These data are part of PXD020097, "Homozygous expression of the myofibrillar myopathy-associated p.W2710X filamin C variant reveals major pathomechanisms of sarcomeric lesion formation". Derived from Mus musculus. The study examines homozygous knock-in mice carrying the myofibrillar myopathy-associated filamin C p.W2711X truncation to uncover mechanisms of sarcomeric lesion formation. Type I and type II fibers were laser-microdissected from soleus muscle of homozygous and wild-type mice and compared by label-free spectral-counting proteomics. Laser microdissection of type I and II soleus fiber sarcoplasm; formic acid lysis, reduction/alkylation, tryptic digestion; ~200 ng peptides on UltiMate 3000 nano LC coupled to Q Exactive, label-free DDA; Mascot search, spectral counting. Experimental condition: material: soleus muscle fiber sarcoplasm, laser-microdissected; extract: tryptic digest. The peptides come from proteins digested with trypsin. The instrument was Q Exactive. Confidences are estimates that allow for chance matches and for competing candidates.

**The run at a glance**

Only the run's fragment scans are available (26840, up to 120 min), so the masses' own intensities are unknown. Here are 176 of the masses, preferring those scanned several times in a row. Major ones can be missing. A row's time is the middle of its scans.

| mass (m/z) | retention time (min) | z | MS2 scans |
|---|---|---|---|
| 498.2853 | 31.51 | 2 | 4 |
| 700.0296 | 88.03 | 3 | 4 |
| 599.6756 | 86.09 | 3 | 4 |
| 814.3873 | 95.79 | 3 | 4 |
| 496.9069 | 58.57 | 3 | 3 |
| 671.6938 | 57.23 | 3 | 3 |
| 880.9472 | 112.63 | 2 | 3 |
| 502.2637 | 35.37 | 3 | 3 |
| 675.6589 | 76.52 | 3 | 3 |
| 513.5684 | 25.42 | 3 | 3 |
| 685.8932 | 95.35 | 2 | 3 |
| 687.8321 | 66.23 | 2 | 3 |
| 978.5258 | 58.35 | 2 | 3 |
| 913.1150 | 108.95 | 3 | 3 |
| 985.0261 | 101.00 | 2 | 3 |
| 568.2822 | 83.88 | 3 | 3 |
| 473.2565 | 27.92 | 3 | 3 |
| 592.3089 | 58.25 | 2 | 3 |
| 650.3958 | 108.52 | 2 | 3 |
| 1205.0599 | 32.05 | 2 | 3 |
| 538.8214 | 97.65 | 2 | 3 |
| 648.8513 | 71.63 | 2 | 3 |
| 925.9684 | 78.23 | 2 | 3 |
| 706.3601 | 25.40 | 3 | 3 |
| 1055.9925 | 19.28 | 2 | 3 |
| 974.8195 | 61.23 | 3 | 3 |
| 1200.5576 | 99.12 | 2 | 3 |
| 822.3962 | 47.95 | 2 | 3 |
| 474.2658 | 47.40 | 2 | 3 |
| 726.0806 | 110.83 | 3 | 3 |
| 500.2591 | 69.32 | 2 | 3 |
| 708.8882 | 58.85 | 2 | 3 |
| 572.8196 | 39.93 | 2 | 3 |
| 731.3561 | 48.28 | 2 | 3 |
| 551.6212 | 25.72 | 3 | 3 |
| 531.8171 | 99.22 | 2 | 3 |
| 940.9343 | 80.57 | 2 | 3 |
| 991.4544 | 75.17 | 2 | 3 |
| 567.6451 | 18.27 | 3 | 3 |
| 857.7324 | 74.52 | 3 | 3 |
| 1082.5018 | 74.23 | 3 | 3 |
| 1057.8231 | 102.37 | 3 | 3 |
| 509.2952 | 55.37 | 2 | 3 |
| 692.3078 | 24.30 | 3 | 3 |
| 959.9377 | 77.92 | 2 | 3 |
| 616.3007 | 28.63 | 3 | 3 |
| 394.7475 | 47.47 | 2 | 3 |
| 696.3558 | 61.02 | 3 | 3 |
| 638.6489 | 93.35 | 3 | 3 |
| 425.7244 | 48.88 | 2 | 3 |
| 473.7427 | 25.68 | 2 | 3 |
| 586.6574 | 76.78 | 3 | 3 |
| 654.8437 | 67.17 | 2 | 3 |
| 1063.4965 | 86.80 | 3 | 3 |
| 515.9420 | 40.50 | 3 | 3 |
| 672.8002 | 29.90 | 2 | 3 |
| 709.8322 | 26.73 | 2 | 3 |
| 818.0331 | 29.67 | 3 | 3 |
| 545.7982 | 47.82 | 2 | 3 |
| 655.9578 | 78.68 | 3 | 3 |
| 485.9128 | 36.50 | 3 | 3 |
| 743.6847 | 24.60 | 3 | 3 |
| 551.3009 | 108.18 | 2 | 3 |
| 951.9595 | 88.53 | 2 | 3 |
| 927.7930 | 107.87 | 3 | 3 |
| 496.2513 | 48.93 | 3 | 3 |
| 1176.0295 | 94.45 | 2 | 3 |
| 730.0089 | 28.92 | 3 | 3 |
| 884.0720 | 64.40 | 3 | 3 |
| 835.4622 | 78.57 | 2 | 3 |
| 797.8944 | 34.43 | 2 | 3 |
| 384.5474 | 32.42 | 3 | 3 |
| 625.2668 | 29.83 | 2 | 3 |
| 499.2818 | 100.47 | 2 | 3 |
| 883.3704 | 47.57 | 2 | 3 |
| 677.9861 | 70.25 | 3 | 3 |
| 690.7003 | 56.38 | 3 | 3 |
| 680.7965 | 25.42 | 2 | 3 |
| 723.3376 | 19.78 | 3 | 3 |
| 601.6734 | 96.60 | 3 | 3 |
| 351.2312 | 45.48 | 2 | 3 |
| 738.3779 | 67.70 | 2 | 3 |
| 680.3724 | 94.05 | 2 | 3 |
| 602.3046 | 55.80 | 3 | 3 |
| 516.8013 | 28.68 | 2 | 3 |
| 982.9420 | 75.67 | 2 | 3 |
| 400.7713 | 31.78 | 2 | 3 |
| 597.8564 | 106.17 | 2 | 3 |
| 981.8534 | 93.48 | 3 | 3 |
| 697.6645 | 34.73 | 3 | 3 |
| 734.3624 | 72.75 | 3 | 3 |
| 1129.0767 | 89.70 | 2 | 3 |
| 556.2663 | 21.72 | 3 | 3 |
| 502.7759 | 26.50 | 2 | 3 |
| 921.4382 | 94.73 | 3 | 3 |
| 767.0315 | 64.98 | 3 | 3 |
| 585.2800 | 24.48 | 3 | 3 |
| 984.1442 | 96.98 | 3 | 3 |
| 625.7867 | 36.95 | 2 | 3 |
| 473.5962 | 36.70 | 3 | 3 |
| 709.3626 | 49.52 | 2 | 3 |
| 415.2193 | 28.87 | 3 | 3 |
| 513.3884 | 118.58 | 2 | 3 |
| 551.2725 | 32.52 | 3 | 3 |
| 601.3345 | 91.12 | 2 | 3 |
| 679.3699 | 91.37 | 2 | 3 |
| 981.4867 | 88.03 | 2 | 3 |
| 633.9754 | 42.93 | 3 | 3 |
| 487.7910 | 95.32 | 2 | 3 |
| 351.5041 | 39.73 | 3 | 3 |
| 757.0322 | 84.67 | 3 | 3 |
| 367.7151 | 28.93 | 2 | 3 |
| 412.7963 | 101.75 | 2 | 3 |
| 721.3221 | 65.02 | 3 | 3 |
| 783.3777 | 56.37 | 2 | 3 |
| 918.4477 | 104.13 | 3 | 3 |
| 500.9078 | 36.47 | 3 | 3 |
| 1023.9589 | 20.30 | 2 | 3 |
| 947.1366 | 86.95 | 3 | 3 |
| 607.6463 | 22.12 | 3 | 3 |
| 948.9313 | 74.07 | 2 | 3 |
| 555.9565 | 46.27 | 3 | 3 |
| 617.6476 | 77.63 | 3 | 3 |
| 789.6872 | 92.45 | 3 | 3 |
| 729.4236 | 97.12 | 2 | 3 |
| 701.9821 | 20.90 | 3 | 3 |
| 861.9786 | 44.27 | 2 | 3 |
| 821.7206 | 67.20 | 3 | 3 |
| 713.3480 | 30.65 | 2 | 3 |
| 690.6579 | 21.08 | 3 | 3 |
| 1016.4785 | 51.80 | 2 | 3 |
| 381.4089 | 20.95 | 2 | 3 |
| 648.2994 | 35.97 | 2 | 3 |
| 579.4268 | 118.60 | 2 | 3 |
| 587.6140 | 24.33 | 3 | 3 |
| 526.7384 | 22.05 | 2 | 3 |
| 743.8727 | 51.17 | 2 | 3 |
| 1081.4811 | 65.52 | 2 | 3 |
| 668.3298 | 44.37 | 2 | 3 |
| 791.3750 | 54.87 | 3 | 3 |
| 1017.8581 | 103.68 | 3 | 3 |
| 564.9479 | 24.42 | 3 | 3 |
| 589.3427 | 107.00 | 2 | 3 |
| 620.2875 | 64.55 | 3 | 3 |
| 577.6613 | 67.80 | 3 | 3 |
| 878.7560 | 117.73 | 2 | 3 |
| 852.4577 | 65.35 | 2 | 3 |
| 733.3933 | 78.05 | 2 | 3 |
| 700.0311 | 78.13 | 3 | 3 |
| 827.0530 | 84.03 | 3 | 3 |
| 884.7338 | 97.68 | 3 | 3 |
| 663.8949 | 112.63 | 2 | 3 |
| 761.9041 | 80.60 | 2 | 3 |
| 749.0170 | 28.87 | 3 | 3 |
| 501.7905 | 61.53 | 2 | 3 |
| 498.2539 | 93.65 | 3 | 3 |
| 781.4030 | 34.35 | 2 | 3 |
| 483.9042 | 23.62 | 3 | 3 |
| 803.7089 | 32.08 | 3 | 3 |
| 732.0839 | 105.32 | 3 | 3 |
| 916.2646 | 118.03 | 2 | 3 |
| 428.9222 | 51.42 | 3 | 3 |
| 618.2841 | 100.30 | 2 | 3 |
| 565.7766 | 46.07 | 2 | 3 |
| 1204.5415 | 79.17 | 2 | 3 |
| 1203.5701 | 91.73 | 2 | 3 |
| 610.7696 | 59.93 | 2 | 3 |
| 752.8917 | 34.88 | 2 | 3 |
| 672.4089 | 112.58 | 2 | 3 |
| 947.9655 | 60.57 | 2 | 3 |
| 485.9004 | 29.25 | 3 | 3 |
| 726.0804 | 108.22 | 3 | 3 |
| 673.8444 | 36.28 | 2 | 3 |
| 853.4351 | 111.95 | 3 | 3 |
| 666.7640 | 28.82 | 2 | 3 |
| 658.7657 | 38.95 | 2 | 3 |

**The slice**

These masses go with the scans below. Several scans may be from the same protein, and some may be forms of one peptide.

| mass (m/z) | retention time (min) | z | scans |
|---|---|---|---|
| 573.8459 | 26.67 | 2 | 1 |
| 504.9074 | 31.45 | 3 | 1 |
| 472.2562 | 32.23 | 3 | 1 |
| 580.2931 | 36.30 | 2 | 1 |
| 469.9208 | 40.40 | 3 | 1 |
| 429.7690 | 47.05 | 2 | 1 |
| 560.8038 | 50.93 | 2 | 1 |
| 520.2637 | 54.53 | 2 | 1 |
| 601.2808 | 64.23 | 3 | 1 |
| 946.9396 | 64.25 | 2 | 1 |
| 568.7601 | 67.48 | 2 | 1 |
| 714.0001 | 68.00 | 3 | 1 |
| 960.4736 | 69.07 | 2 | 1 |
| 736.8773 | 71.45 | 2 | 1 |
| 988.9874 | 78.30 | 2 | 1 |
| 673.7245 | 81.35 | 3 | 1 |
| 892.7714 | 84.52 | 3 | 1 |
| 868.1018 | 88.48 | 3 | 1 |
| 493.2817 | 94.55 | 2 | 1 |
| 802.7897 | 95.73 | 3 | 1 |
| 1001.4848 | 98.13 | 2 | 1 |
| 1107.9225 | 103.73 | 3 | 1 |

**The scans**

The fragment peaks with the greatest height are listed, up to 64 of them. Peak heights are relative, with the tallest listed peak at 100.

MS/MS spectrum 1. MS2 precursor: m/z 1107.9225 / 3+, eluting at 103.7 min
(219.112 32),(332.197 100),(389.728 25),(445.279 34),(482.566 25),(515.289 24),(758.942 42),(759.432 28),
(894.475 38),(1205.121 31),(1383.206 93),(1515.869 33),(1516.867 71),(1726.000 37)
Identified fragments: {"515.289": "y4", "894.475": "y7 +HEL", "1515.869": "y13", "1726.000": "y15 +PL", "219.112": "b2 +AF", "332.197": "b3 +L", "445.279": "b4 +L"}
Call: AFLLIEDLTGSC[Carbamidomethyl]FEPLPQGLLLHELPDRK
Certainty: very likely
Next best: nothing close
Protein: Fat storage-inducing transmembrane protein 1 (Fitm1, Q91V79)

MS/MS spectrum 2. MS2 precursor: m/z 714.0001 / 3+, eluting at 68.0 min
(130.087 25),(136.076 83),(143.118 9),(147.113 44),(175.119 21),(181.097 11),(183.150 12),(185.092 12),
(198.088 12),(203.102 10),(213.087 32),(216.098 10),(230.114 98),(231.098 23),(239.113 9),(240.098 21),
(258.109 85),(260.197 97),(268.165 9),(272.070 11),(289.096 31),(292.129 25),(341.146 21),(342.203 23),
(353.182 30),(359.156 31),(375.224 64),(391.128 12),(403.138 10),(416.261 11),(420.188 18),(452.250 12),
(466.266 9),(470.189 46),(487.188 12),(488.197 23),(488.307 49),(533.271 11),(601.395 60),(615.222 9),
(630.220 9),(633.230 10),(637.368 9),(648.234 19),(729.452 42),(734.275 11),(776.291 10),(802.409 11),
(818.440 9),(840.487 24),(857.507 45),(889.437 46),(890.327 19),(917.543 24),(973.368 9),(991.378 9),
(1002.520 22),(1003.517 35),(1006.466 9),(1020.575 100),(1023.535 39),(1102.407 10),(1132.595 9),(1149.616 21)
Identified fragments: nothing assigned
Call: not identified

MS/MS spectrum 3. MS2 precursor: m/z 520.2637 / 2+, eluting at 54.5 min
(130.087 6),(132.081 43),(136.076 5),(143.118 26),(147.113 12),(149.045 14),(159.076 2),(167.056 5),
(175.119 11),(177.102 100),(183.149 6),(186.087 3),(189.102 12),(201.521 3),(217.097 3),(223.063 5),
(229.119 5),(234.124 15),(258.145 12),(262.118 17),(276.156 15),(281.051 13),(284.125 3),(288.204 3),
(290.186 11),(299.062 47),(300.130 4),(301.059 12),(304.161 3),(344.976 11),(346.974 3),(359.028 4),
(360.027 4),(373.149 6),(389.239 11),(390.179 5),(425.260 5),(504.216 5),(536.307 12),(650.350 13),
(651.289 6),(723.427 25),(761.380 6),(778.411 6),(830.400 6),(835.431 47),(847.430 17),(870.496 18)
Identified fragments: {"147.113": "y1 +K", "276.156": "y2 +E", "389.239": "y3 +L", "536.307": "y4 +F", "650.350": "y5 +N", "778.411": "y6 +Q", "835.431": "y7 +G", "262.118": "b2 +[Carbamidomethyl]-FG", "390.179": "b3 +Q", "504.216": "b4 +N", "651.289": "b5 +F", "130.087": "y1-NH3", "258.145": "y2-H2O", "761.380": "y6-NH3", "373.149": "b3-NH3", "177.102": "a1", "234.124": "a2", "186.087": "internal-GQ", "300.130": "internal-GQN"}
Call: [Carbamidomethyl]-FGQNFLEK
Certainty: very likely
Next best: nothing close
Protein: Sarcalumenin (Srl, Q7TQ48)

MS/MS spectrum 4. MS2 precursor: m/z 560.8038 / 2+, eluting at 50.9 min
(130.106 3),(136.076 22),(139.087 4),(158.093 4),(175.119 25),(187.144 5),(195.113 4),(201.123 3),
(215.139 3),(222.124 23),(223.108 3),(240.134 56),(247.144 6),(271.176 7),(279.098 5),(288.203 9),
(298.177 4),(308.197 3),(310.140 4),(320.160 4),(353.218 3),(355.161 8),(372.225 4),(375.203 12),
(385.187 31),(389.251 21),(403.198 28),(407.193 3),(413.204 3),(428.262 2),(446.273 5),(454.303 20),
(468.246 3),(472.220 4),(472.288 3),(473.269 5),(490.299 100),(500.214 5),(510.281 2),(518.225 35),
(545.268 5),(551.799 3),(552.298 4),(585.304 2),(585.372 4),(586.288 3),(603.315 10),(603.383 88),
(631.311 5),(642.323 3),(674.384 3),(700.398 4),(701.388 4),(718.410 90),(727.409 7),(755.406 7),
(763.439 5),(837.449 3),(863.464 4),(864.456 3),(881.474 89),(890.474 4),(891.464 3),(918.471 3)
Identified fragments: {"175.119": "y1 +R", "288.203": "y2 +L", "389.251": "y3 +T", "490.299": "y4 +T", "603.383": "y5 +I", "718.410": "y6 +D", "881.474": "y7 +Y", "240.134": "b2 +[Gln->pyro-Glu]-QK", "403.198": "b3 +Y", "518.225": "b4 +D", "631.311": "b5 +I", "158.093": "y1-NH3", "271.176": "y2-NH3", "372.225": "y3-NH3", "472.288": "y4-H2O", "473.269": "y4-NH3", "585.372": "y5-H2O", "700.398": "y6-H2O", "701.388": "y6-NH3", "863.464": "y7-H2O", "222.124": "b2-H2O", "223.108": "b2-NH3", "385.187": "b3-H2O", "500.214": "b4-H2O", "375.203": "a3", "603.315": "a5", "551.799": "precursor-H2O^2", "187.144": "internal-IT-CO", "215.139": "internal-IT", "279.098": "internal-YD", "407.193": "internal-KYD", "136.076": "Y immonium", "552.298": "precursor-H2O^2 isotope"}
Call: [Gln->pyro-Glu]-QKYDITTLR
Certainty: near certain
Next best: nothing close
Protein: Troponin T, fast skeletal muscle (Tnnt3, Q9QZ47)
Further peaks fit a co-eluting peptide: TTARDPIYPPDPPIK, 3+, precursor 560.97. Ions: y4 454.303, b5 545.268, b6 642.323, b7 755.406, y7 763.439, b8 918.471

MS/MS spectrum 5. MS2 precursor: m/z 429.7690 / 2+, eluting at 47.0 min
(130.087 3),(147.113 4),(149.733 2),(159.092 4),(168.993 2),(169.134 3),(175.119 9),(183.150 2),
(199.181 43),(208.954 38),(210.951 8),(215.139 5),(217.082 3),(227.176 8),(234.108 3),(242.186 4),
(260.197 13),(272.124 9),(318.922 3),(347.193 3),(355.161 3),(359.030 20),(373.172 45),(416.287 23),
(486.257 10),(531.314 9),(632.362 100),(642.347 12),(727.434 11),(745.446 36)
Identified fragments: {"147.113": "y1 +K", "260.197": "y2 +L", "416.287": "y3 +K[Formyl]", "531.314": "y4 +D", "632.362": "y5 +T", "745.446": "y6 +L", "227.176": "b2 +IL", "130.087": "y1-NH3", "242.186": "y2-H2O", "727.434": "y6-H2O", "199.181": "a2", "215.139": "internal-LT", "217.082": "internal-TD", "272.124": "internal-DK[Formyl]", "355.161": "internal-TDK[Formyl]-H2O", "373.172": "internal-TDK[Formyl]", "486.257": "internal-LTDK[Formyl]"}
Call: ILTDK[Formyl]LK
Certainty: very likely
Next best: nothing close
Protein: Tropomyosin alpha-3 chain (Tpm3, P21107)

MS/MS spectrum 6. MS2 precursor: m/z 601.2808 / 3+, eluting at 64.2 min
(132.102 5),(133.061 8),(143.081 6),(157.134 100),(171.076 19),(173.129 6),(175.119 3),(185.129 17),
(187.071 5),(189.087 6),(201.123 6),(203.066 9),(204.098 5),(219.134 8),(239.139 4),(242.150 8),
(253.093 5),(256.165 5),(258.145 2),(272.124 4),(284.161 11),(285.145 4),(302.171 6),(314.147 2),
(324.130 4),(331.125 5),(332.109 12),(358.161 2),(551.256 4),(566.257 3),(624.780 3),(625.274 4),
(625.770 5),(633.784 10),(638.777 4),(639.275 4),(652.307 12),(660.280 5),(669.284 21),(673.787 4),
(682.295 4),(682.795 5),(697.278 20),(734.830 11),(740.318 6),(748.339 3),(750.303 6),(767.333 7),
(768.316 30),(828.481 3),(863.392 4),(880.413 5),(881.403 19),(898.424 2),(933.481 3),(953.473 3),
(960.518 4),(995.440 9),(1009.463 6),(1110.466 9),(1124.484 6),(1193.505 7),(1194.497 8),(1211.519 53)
Identified fragments: nothing assigned
Call: no reliable match

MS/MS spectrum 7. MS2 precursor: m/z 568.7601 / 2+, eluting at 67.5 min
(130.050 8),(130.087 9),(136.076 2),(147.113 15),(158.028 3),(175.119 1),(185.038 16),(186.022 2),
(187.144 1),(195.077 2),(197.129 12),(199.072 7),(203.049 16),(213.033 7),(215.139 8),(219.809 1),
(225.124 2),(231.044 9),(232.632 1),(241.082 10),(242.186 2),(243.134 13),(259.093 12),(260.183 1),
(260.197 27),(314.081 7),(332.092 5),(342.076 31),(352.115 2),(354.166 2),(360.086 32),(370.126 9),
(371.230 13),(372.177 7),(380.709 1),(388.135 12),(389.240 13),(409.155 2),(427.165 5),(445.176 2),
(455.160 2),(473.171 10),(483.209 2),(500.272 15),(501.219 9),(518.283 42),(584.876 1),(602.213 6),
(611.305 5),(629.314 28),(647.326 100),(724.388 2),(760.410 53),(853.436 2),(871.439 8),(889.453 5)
Identified fragments: {"147.113": "y1 +K", "260.197": "y2 +L", "389.240": "y3 +E", "518.283": "y4 +E", "647.326": "y5 +E", "760.410": "y6 +L", "380.709": "y6^2", "889.453": "y7 +E", "130.087": "y1-NH3", "242.186": "y2-H2O", "371.230": "y3-H2O", "500.272": "y4-H2O", "629.314": "y5-H2O", "871.439": "y7-H2O", "215.139": "internal-EL-CO", "225.124": "internal-EL-H2O", "241.082": "internal-EE-H2O", "243.134": "internal-EL", "259.093": "internal-EE", "354.166": "internal-ELE-H2O", "370.126": "internal-EEE-H2O", "372.177": "internal-ELE", "388.135": "internal-EEE", "501.219": "internal-ELEE"}
Call: C[Carbamidomethyl]SELEEELK
Certainty: near certain
Next best: nothing close
Protein: Tropomyosin alpha-3 chain (Tpm3, P21107)

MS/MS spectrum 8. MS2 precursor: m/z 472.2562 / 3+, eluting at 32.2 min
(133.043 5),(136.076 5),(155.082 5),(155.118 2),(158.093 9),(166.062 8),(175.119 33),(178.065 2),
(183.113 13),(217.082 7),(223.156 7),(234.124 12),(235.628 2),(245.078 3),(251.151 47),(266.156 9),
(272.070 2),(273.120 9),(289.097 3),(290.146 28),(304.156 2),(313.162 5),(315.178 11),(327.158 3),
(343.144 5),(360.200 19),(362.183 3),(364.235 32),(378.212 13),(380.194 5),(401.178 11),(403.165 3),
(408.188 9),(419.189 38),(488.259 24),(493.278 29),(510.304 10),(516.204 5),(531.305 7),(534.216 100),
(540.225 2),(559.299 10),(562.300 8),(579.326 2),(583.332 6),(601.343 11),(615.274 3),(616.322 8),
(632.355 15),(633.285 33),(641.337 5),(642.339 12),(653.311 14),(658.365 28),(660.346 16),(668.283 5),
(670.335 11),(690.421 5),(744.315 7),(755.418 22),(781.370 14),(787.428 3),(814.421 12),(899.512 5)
Identified fragments: {"175.119": "y1 +R", "360.200": "y3 +GQ", "488.259": "y4 +Q", "601.343": "y5 +L", "658.365": "y6 +G", "755.418": "y7 +P", "378.212": "y7^2", "315.178": "b3 +SAR", "158.093": "b3^2", "559.299": "b5 +PF", "660.346": "b6 +T", "814.421": "b8 +PG", "641.337": "y6-NH3", "642.339": "b6-H2O", "531.305": "a5", "632.355": "a6"}
Call: SARPFTPGLQGQR
Certainty: near certain
Next best: nothing close
Protein: Synaptopodin 2-like protein (Synpo2l, Q8BWB1)
Further peaks fit a co-eluting peptide: IHLEC[Carbamidomethyl]QVDEDR, 3+, precursor 471.89. Ions: b2 251.151, y2 290.146, b3 364.235, y3 419.189, b4 493.278, y4 534.216, y5 633.285, b5 653.311, b6 781.370

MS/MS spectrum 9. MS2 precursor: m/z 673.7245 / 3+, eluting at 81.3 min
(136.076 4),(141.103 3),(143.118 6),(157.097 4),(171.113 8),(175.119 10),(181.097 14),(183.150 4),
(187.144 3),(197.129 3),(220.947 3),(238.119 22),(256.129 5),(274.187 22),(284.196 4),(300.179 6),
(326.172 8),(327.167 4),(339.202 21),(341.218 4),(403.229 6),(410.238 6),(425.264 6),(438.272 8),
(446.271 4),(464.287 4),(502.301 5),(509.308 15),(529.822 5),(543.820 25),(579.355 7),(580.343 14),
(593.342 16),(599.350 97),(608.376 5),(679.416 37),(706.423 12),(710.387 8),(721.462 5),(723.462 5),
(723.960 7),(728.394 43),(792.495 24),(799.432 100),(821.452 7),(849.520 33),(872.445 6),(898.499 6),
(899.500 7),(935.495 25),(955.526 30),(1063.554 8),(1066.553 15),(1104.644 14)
Identified fragments: nothing assigned
Call: no reliable match

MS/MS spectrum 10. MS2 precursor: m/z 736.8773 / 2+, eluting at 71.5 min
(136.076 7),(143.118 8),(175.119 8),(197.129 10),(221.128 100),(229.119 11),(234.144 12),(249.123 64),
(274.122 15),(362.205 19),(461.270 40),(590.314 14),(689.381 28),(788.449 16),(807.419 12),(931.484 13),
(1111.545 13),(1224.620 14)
Identified fragments: {"234.144": "y2 +SK", "461.270": "y4 +VQ", "590.314": "y5 +E", "689.381": "y6 +V", "788.449": "y7 +V", "1224.620": "y10 +LC[Carbamidomethyl]Y", "249.123": "b2 +TF", "362.205": "b3 +L", "1111.545": "b9", "221.128": "a2", "229.119": "internal-VE", "274.122": "internal-LC[Carbamidomethyl]", "136.076": "Y immonium"}
Call: TFLC[Carbamidomethyl]YVVEVQSK
Certainty: near certain
Next best: nothing close
Protein: C->U-editing enzyme APOBEC-2 (Apobec2, Q9WV35)

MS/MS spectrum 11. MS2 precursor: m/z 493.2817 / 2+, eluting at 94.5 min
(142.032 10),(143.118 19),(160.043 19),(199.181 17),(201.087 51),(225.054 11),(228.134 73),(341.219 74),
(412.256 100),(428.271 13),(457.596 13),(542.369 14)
Identified fragments: {"228.134": "b2 +[Carbamidomethyl]-LG", "341.219": "b3 +L", "412.256": "b4 +A", "201.087": "y2-H2O", "143.118": "a1"}
Call: [Carbamidomethyl]-LGLALELEA
Certainty: toss-up
Next best: nothing close
Protein: Non-selective voltage-gated ion channel VDAC2 (Vdac2, Q60930), if the peptide is right

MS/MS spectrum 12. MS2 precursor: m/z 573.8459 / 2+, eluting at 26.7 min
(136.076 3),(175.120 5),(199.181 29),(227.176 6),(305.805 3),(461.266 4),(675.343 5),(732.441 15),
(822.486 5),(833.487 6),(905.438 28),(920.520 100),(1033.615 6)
Identified fragments: {"175.120": "y1 +R", "732.441": "y6", "833.487": "y7 +T", "920.520": "y8 +S", "227.176": "b2 +II", "199.181": "a2"}
Call: IISTTTLNKR
Certainty: near certain
Next best: nothing close

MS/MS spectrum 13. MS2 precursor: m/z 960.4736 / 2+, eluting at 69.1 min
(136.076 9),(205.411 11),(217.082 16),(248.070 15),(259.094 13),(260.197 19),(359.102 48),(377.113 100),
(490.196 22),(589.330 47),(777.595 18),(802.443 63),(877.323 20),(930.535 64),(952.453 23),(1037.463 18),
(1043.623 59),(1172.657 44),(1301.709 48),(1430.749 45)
Compared with scan 7, the neutral mass is about 783.43 Da heavier. Recurring here: that scan's y2. Shifted by that mass: that scan's y1 to 930.535 (y8 here), y3 to 1172.657 (y10 here), y4 to 1301.709 (y11 here), y5 to 1430.749 (y12 here).
Identified fragments: {"260.197": "y2 +LK", "589.330": "y5 +TNN", "802.443": "y7 +NV", "930.535": "y8 +K", "1043.623": "y9 +L", "1172.657": "y10 +E", "1301.709": "y11 +E", "1430.749": "y12 +E", "248.070": "b2 +C[Carbamidomethyl]S", "377.113": "b3 +E", "490.196": "b4 +L", "877.323": "b7 +EEE", "359.102": "b3-H2O", "217.082": "internal-SE", "259.094": "internal-EE"}
Call: C[Carbamidomethyl]SELEEELKNVTNNLK
Certainty: near certain
Next best: nothing close
Protein: Tropomyosin alpha-3 chain (Tpm3, P21107)

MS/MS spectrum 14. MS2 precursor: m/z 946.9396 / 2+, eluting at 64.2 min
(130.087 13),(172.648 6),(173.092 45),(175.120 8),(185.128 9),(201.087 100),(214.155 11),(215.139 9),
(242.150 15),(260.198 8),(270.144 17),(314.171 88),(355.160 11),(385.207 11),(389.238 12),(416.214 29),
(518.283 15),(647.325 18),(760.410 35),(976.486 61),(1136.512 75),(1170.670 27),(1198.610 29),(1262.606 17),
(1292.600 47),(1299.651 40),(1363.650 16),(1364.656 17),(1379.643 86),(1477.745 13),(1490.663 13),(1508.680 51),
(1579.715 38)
Compared with scan 7, this peptide measures about 756.36 Da heavier. The peaks in common include that scan's y2, y3, y4, y5 and y6.
Identified fragments: {"260.198": "y2 +LK", "389.238": "y3 +E", "518.283": "y4 +E", "647.325": "y5 +E", "760.410": "y6 +L", "976.486": "y8 +SE", "1136.512": "y9 +C[Carbamidomethyl]", "1292.600": "y10 +K[Formyl]", "1379.643": "y11 +S", "1508.680": "y12 +E", "1579.715": "y13 +A", "201.087": "b2 +AE", "314.171": "b3 +L", "385.207": "b4 +A", "130.087": "y1-NH3", "1490.663": "y12-H2O", "173.092": "a2", "185.128": "internal-LA"}
Call: AELAESK[Formyl]C[Carbamidomethyl]SELEEELK
Certainty: very likely
Next best: nothing close
Protein: Tropomyosin alpha-3 chain (Tpm3, P21107)

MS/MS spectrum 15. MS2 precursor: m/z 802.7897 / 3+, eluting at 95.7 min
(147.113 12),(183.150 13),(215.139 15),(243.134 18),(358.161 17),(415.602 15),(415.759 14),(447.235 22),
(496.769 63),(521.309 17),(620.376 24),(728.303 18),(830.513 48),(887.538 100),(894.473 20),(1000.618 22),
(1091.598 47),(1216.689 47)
Identified fragments: {"147.113": "y1 +K", "521.309": "y4 +QFV", "620.376": "y5 +V", "830.513": "y7 +PI", "415.759": "y7^2", "887.538": "y8 +G", "1000.618": "y9 +L", "1216.689": "y11 +SE", "496.769": "b9^2", "1091.598": "b10 +V", "215.139": "internal-EL-CO", "243.134": "internal-EL"}
Call: VPFIHVGNQVVSELGPIVQFVK
Certainty: very likely
Next best: nothing close
Protein: Metaxin-2 (Mtx2, O88441)

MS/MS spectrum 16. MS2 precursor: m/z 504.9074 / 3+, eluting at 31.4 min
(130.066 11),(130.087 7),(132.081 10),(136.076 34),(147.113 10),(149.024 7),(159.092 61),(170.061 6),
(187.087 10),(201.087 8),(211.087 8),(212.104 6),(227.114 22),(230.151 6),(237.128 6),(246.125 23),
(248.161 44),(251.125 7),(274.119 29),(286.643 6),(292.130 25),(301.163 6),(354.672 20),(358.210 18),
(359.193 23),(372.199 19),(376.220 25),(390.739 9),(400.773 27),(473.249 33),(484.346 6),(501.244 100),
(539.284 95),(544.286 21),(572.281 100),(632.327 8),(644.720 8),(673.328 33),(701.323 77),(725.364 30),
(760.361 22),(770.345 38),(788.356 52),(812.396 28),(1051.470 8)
Identified fragments: {"147.113": "y1 +K", "248.161": "y2 +T", "376.220": "y3 +Q", "539.284": "y4 +Y", "725.364": "y5 +W", "812.396": "y6 +S", "301.163": "b2 +[Carbamidomethyl]-SR", "372.199": "b3 +A", "501.244": "b4 +E", "251.125": "b4^2", "572.281": "b5 +A", "286.643": "b5^2", "701.323": "b6 +E", "788.356": "b7 +S", "130.087": "y1-NH3", "230.151": "y2-H2O", "358.210": "y3-H2O", "359.193": "y3-NH3", "354.672": "y5-NH3^2", "770.345": "b7-H2O", "473.249": "a4", "544.286": "a5", "673.328": "a6", "760.361": "a7", "201.087": "internal-AE", "246.125": "internal-SW-CO", "274.119": "internal-SW", "292.130": "internal-YQ", "136.076": "Y immonium", "159.092": "W immonium"}
Call: [Carbamidomethyl]-SRAEAESWYQTK
Certainty: likely
Next best: nothing close
Protein: Keratin, type II cytoskeletal 6A (KRT6A, P02538, Homo sapiens) (or a close relative), a common contaminant, if the peptide is right

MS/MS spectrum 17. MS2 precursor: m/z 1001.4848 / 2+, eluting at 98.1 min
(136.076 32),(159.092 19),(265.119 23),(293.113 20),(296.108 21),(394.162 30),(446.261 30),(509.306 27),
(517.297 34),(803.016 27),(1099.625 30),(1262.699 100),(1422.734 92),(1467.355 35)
Identified fragments: {"446.261": "y4", "517.297": "y5 +A", "1099.625": "y10", "1262.699": "y11 +Y", "1422.734": "y12 +C[Carbamidomethyl]", "293.113": "b2 +YE", "394.162": "b3 +T", "265.119": "a2", "136.076": "Y immonium", "159.092": "W immonium"}
Call: YETWC[Carbamidomethyl]YELNLIAEGLK
Certainty: very likely
Next best: nothing close
Protein: AMP deaminase 1 (Ampd1, Q3V1D3)

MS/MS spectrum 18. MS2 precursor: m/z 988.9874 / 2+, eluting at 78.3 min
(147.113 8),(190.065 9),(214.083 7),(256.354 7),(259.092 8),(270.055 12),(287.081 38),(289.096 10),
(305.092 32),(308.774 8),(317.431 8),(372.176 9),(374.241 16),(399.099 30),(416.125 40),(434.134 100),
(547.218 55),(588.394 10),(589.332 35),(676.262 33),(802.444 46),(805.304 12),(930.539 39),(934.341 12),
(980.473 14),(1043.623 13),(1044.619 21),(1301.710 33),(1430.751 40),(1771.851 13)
Compared with scan 13, this peptide measures about 57.03 Da heavier. Recurring here: scan 13's y5, y7, y8, y9, y11 and y12. Moved by the same mass: that scan's b2 to 305.092, b3 to 434.134, b4 to 547.218, b7 to 934.341.
Identified fragments: {"147.113": "y1 +K", "374.241": "y3 +NL", "589.332": "y5 +TN", "802.444": "y7 +NV", "930.539": "y8 +K", "1043.623": "y9 +L", "1301.710": "y11 +EE", "1430.751": "y12 +E", "305.092": "b2 +[Carbamidomethyl]-C[Carbamidomethyl]S", "434.134": "b3 +E", "547.218": "b4 +L", "676.262": "b5 +E", "805.304": "b6 +E", "934.341": "b7 +E", "287.081": "b2-H2O", "416.125": "b3-H2O", "190.065": "a1", "980.473": "precursor-NH3^2", "259.092": "internal-EE", "372.176": "internal-ELE"}
Call: [Carbamidomethyl]-C[Carbamidomethyl]SELEEELKNVTNNLK
Certainty: likely
Next best: nothing close
Protein: Tropomyosin alpha-3 chain (Tpm3, P21107), if the peptide is right

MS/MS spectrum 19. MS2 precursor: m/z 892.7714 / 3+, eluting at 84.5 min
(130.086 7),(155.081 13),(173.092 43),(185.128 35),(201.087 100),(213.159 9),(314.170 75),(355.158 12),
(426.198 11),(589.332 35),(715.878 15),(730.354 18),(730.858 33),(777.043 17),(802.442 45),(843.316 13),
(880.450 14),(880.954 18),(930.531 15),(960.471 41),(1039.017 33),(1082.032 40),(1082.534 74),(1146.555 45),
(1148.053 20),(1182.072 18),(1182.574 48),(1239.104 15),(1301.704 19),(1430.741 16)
Against scan 14, the neutral mass is about 783.43 Da heavier. Recurring here: scan 14's b2 and b3. Shifted by that mass: scan 14's y4 to 1301.704 (y11 here), y5 to 1430.741 (y12 here).
Identified fragments: {"589.332": "y5", "802.442": "y7 +NV", "930.531": "y8 +K", "1301.704": "y11 +EEL", "1430.741": "y12 +E", "715.878": "y12^2", "880.450": "y15^2 +SEL", "960.471": "y16^2 +C[Carbamidomethyl]", "1082.032": "y18^2 +SK[Formyl]", "1146.555": "y19^2 +E", "1182.072": "y20^2 +A", "201.087": "b2 +AE", "314.170": "b3 +L", "130.086": "y1-NH3", "173.092": "a2", "185.128": "internal-LA", "880.954": "y15^2 isotope", "1082.534": "y18^2 isotope", "1182.574": "y20^2 isotope"}
Call: AELAESK[Formyl]C[Carbamidomethyl]SELEEELKNVTNNLK
Certainty: very likely
Next best: nothing close
Protein: Tropomyosin alpha-3 chain (Tpm3, P21107)

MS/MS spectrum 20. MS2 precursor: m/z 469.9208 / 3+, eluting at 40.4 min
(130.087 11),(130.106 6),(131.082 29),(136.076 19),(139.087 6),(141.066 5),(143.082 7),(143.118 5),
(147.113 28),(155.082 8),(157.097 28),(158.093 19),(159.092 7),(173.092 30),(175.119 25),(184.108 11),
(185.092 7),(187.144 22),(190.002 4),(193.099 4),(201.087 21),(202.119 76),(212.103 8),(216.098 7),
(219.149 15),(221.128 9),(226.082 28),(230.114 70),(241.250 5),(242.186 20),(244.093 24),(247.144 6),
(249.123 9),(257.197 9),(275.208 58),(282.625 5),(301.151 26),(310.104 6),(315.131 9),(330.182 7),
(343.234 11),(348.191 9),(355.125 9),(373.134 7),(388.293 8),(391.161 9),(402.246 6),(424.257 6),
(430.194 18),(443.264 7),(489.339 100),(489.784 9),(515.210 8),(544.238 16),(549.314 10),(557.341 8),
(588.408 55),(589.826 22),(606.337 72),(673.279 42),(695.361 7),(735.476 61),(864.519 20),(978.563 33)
Identified fragments: {"147.113": "y1 +K", "275.208": "y2 +K", "388.293": "y3 +L", "489.339": "y4 +T", "588.408": "y5 +V", "735.476": "y6 +F", "864.519": "y7 +E", "978.563": "y8 +N", "489.784": "y8^2", "589.826": "y10^2 +AE", "230.114": "b2 +[Carbamidomethyl]-TA", "301.151": "b3 +A", "430.194": "b4 +E", "544.238": "b5 +N", "673.279": "b6 +E", "130.087": "y1-NH3", "257.197": "y2-H2O", "212.103": "b2-H2O", "131.082": "a1", "202.119": "a2", "143.082": "internal-AA", "173.092": "internal-AE-CO", "201.087": "internal-AE", "216.098": "internal-EN-CO", "219.149": "internal-FV-CO", "226.082": "internal-EN-H2O", "242.186": "internal-LK", "244.093": "internal-EN", "247.144": "internal-FV", "315.131": "internal-AEN", "330.182": "internal-FVT-H2O", "343.234": "internal-TLK", "348.191": "internal-FVT", "355.125": "internal-ENE-H2O", "373.134": "internal-ENE", "391.161": "internal-NEF"}
Call: [Carbamidomethyl]-TAAENEFVTLKK
Certainty: likely
Next best: nothing close
Protein: Keratin, type II cytoskeletal 6A (KRT6A, P02538, Homo sapiens) (or a close relative), a common contaminant, if the peptide is right

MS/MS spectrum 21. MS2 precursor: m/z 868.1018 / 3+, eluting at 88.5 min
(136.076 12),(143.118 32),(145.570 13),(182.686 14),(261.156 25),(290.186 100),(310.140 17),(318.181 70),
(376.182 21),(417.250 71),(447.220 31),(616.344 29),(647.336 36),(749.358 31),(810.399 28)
Identified fragments: {"261.156": "y2 +NK", "376.182": "y3 +D", "447.220": "y4 +A", "647.336": "y6 +SI", "810.399": "y7 +Y", "318.181": "b2 +[Carbamidomethyl]-IF", "417.250": "b3 +V", "616.344": "b6 +AAG", "143.118": "a1", "290.186": "a2", "136.076": "Y immonium"}
Call: [Carbamidomethyl]-IFVAAGVTDTGLTSSSEVYSIADNK
Certainty: toss-up
Next best: nothing close
Protein: Kelch-like protein 40 (Klhl40, Q9D783), if the peptide is right

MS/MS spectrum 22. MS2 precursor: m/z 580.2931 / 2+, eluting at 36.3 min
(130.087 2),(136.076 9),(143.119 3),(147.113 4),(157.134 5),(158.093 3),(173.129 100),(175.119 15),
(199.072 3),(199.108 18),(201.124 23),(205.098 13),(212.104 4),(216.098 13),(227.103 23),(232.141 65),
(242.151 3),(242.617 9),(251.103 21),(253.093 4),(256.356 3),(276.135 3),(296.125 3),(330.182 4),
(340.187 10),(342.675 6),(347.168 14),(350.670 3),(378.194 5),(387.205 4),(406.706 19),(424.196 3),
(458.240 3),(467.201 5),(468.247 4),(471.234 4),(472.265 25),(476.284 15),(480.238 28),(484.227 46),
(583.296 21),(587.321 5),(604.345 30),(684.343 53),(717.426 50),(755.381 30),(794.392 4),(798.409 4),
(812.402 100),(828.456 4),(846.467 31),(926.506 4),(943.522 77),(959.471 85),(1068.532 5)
Identified fragments: {"175.119": "y1 +R", "232.141": "y2 +G", "347.168": "y3 +D", "484.227": "y4 +H", "583.296": "y5 +V", "684.343": "y6 +T", "342.675": "y6^2", "755.381": "y7 +A", "378.194": "y7^2", "812.402": "y8 +G", "406.706": "y8^2", "959.471": "y9 +F", "480.238": "y9^2", "201.124": "b2 +SL", "158.093": "y1-NH3", "467.201": "y4-NH3", "794.392": "y8-H2O", "471.234": "y9-H2O^2", "330.182": "b3-H2O", "387.205": "b4-H2O", "458.240": "b5-H2O", "173.129": "a2", "205.098": "internal-FG", "253.093": "internal-HD", "276.135": "internal-FGA"}
Call: SLFGATVHDGR
Certainty: very likely
Next best: nothing close
Protein: Kelch-like protein 40 (Klhl40, Q9D783)

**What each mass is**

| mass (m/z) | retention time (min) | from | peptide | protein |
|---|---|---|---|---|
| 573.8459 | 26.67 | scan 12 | IISTTTLNKR | - |
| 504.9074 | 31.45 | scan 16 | [Carbamidomethyl]-SRAEAESWYQTK (uncertain) | KRT6A of Homo sapiens (or a close relative), a contaminant, if the peptide is right |
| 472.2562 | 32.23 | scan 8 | SARPFTPGLQGQR | Synpo2l |
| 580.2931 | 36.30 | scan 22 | SLFGATVHDGR | Klhl40 |
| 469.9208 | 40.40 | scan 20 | [Carbamidomethyl]-TAAENEFVTLKK (uncertain) | KRT6A of Homo sapiens (or a close relative), a contaminant, if the peptide is right |
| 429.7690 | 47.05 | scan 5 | ILTDK[Formyl]LK | Tpm3 |
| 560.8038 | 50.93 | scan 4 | [Gln->pyro-Glu]-QKYDITTLR | Tnnt3 |
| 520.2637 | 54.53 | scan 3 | [Carbamidomethyl]-FGQNFLEK | Srl |
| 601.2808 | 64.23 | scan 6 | no label | - |
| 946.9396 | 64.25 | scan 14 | AELAESK[Formyl]C[Carbamidomethyl]SELEEELK | Tpm3 |
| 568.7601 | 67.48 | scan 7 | C[Carbamidomethyl]SELEEELK | Tpm3 |
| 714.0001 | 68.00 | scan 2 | no label | - |
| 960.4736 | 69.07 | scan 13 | C[Carbamidomethyl]SELEEELKNVTNNLK | Tpm3 |
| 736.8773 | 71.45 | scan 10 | TFLC[Carbamidomethyl]YVVEVQSK | Apobec2 |
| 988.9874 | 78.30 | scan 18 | [Carbamidomethyl]-C[Carbamidomethyl]SELEEELKNVTNNLK (uncertain) | Tpm3, if the peptide is right |
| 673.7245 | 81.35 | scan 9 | no label | - |
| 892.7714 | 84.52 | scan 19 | AELAESK[Formyl]C[Carbamidomethyl]SELEEELKNVTNNLK | Tpm3 |
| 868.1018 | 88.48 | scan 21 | [Carbamidomethyl]-IFVAAGVTDTGLTSSSEVYSIADNK (only a guess) | Klhl40, if the peptide is right |
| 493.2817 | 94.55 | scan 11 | [Carbamidomethyl]-LGLALELEA (only a guess) | Vdac2, if the peptide is right |
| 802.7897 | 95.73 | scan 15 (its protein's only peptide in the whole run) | VPFIHVGNQVVSELGPIVQFVK | Mtx2 (rests on one peptide) |
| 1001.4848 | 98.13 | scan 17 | YETWC[Carbamidomethyl]YELNLIAEGLK | Ampd1 |
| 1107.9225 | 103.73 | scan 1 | AFLLIEDLTGSC[Carbamidomethyl]FEPLPQGLLLHELPDRK | Fitm1 |

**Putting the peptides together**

- Scans 5, 7, 13, 14 and 19: 5 peptides of Tropomyosin alpha-3 chain (Tpm3, P21107). These scans cover residues 184-206 and 228-234 of its 285 residues. Scan 18 may belong here too.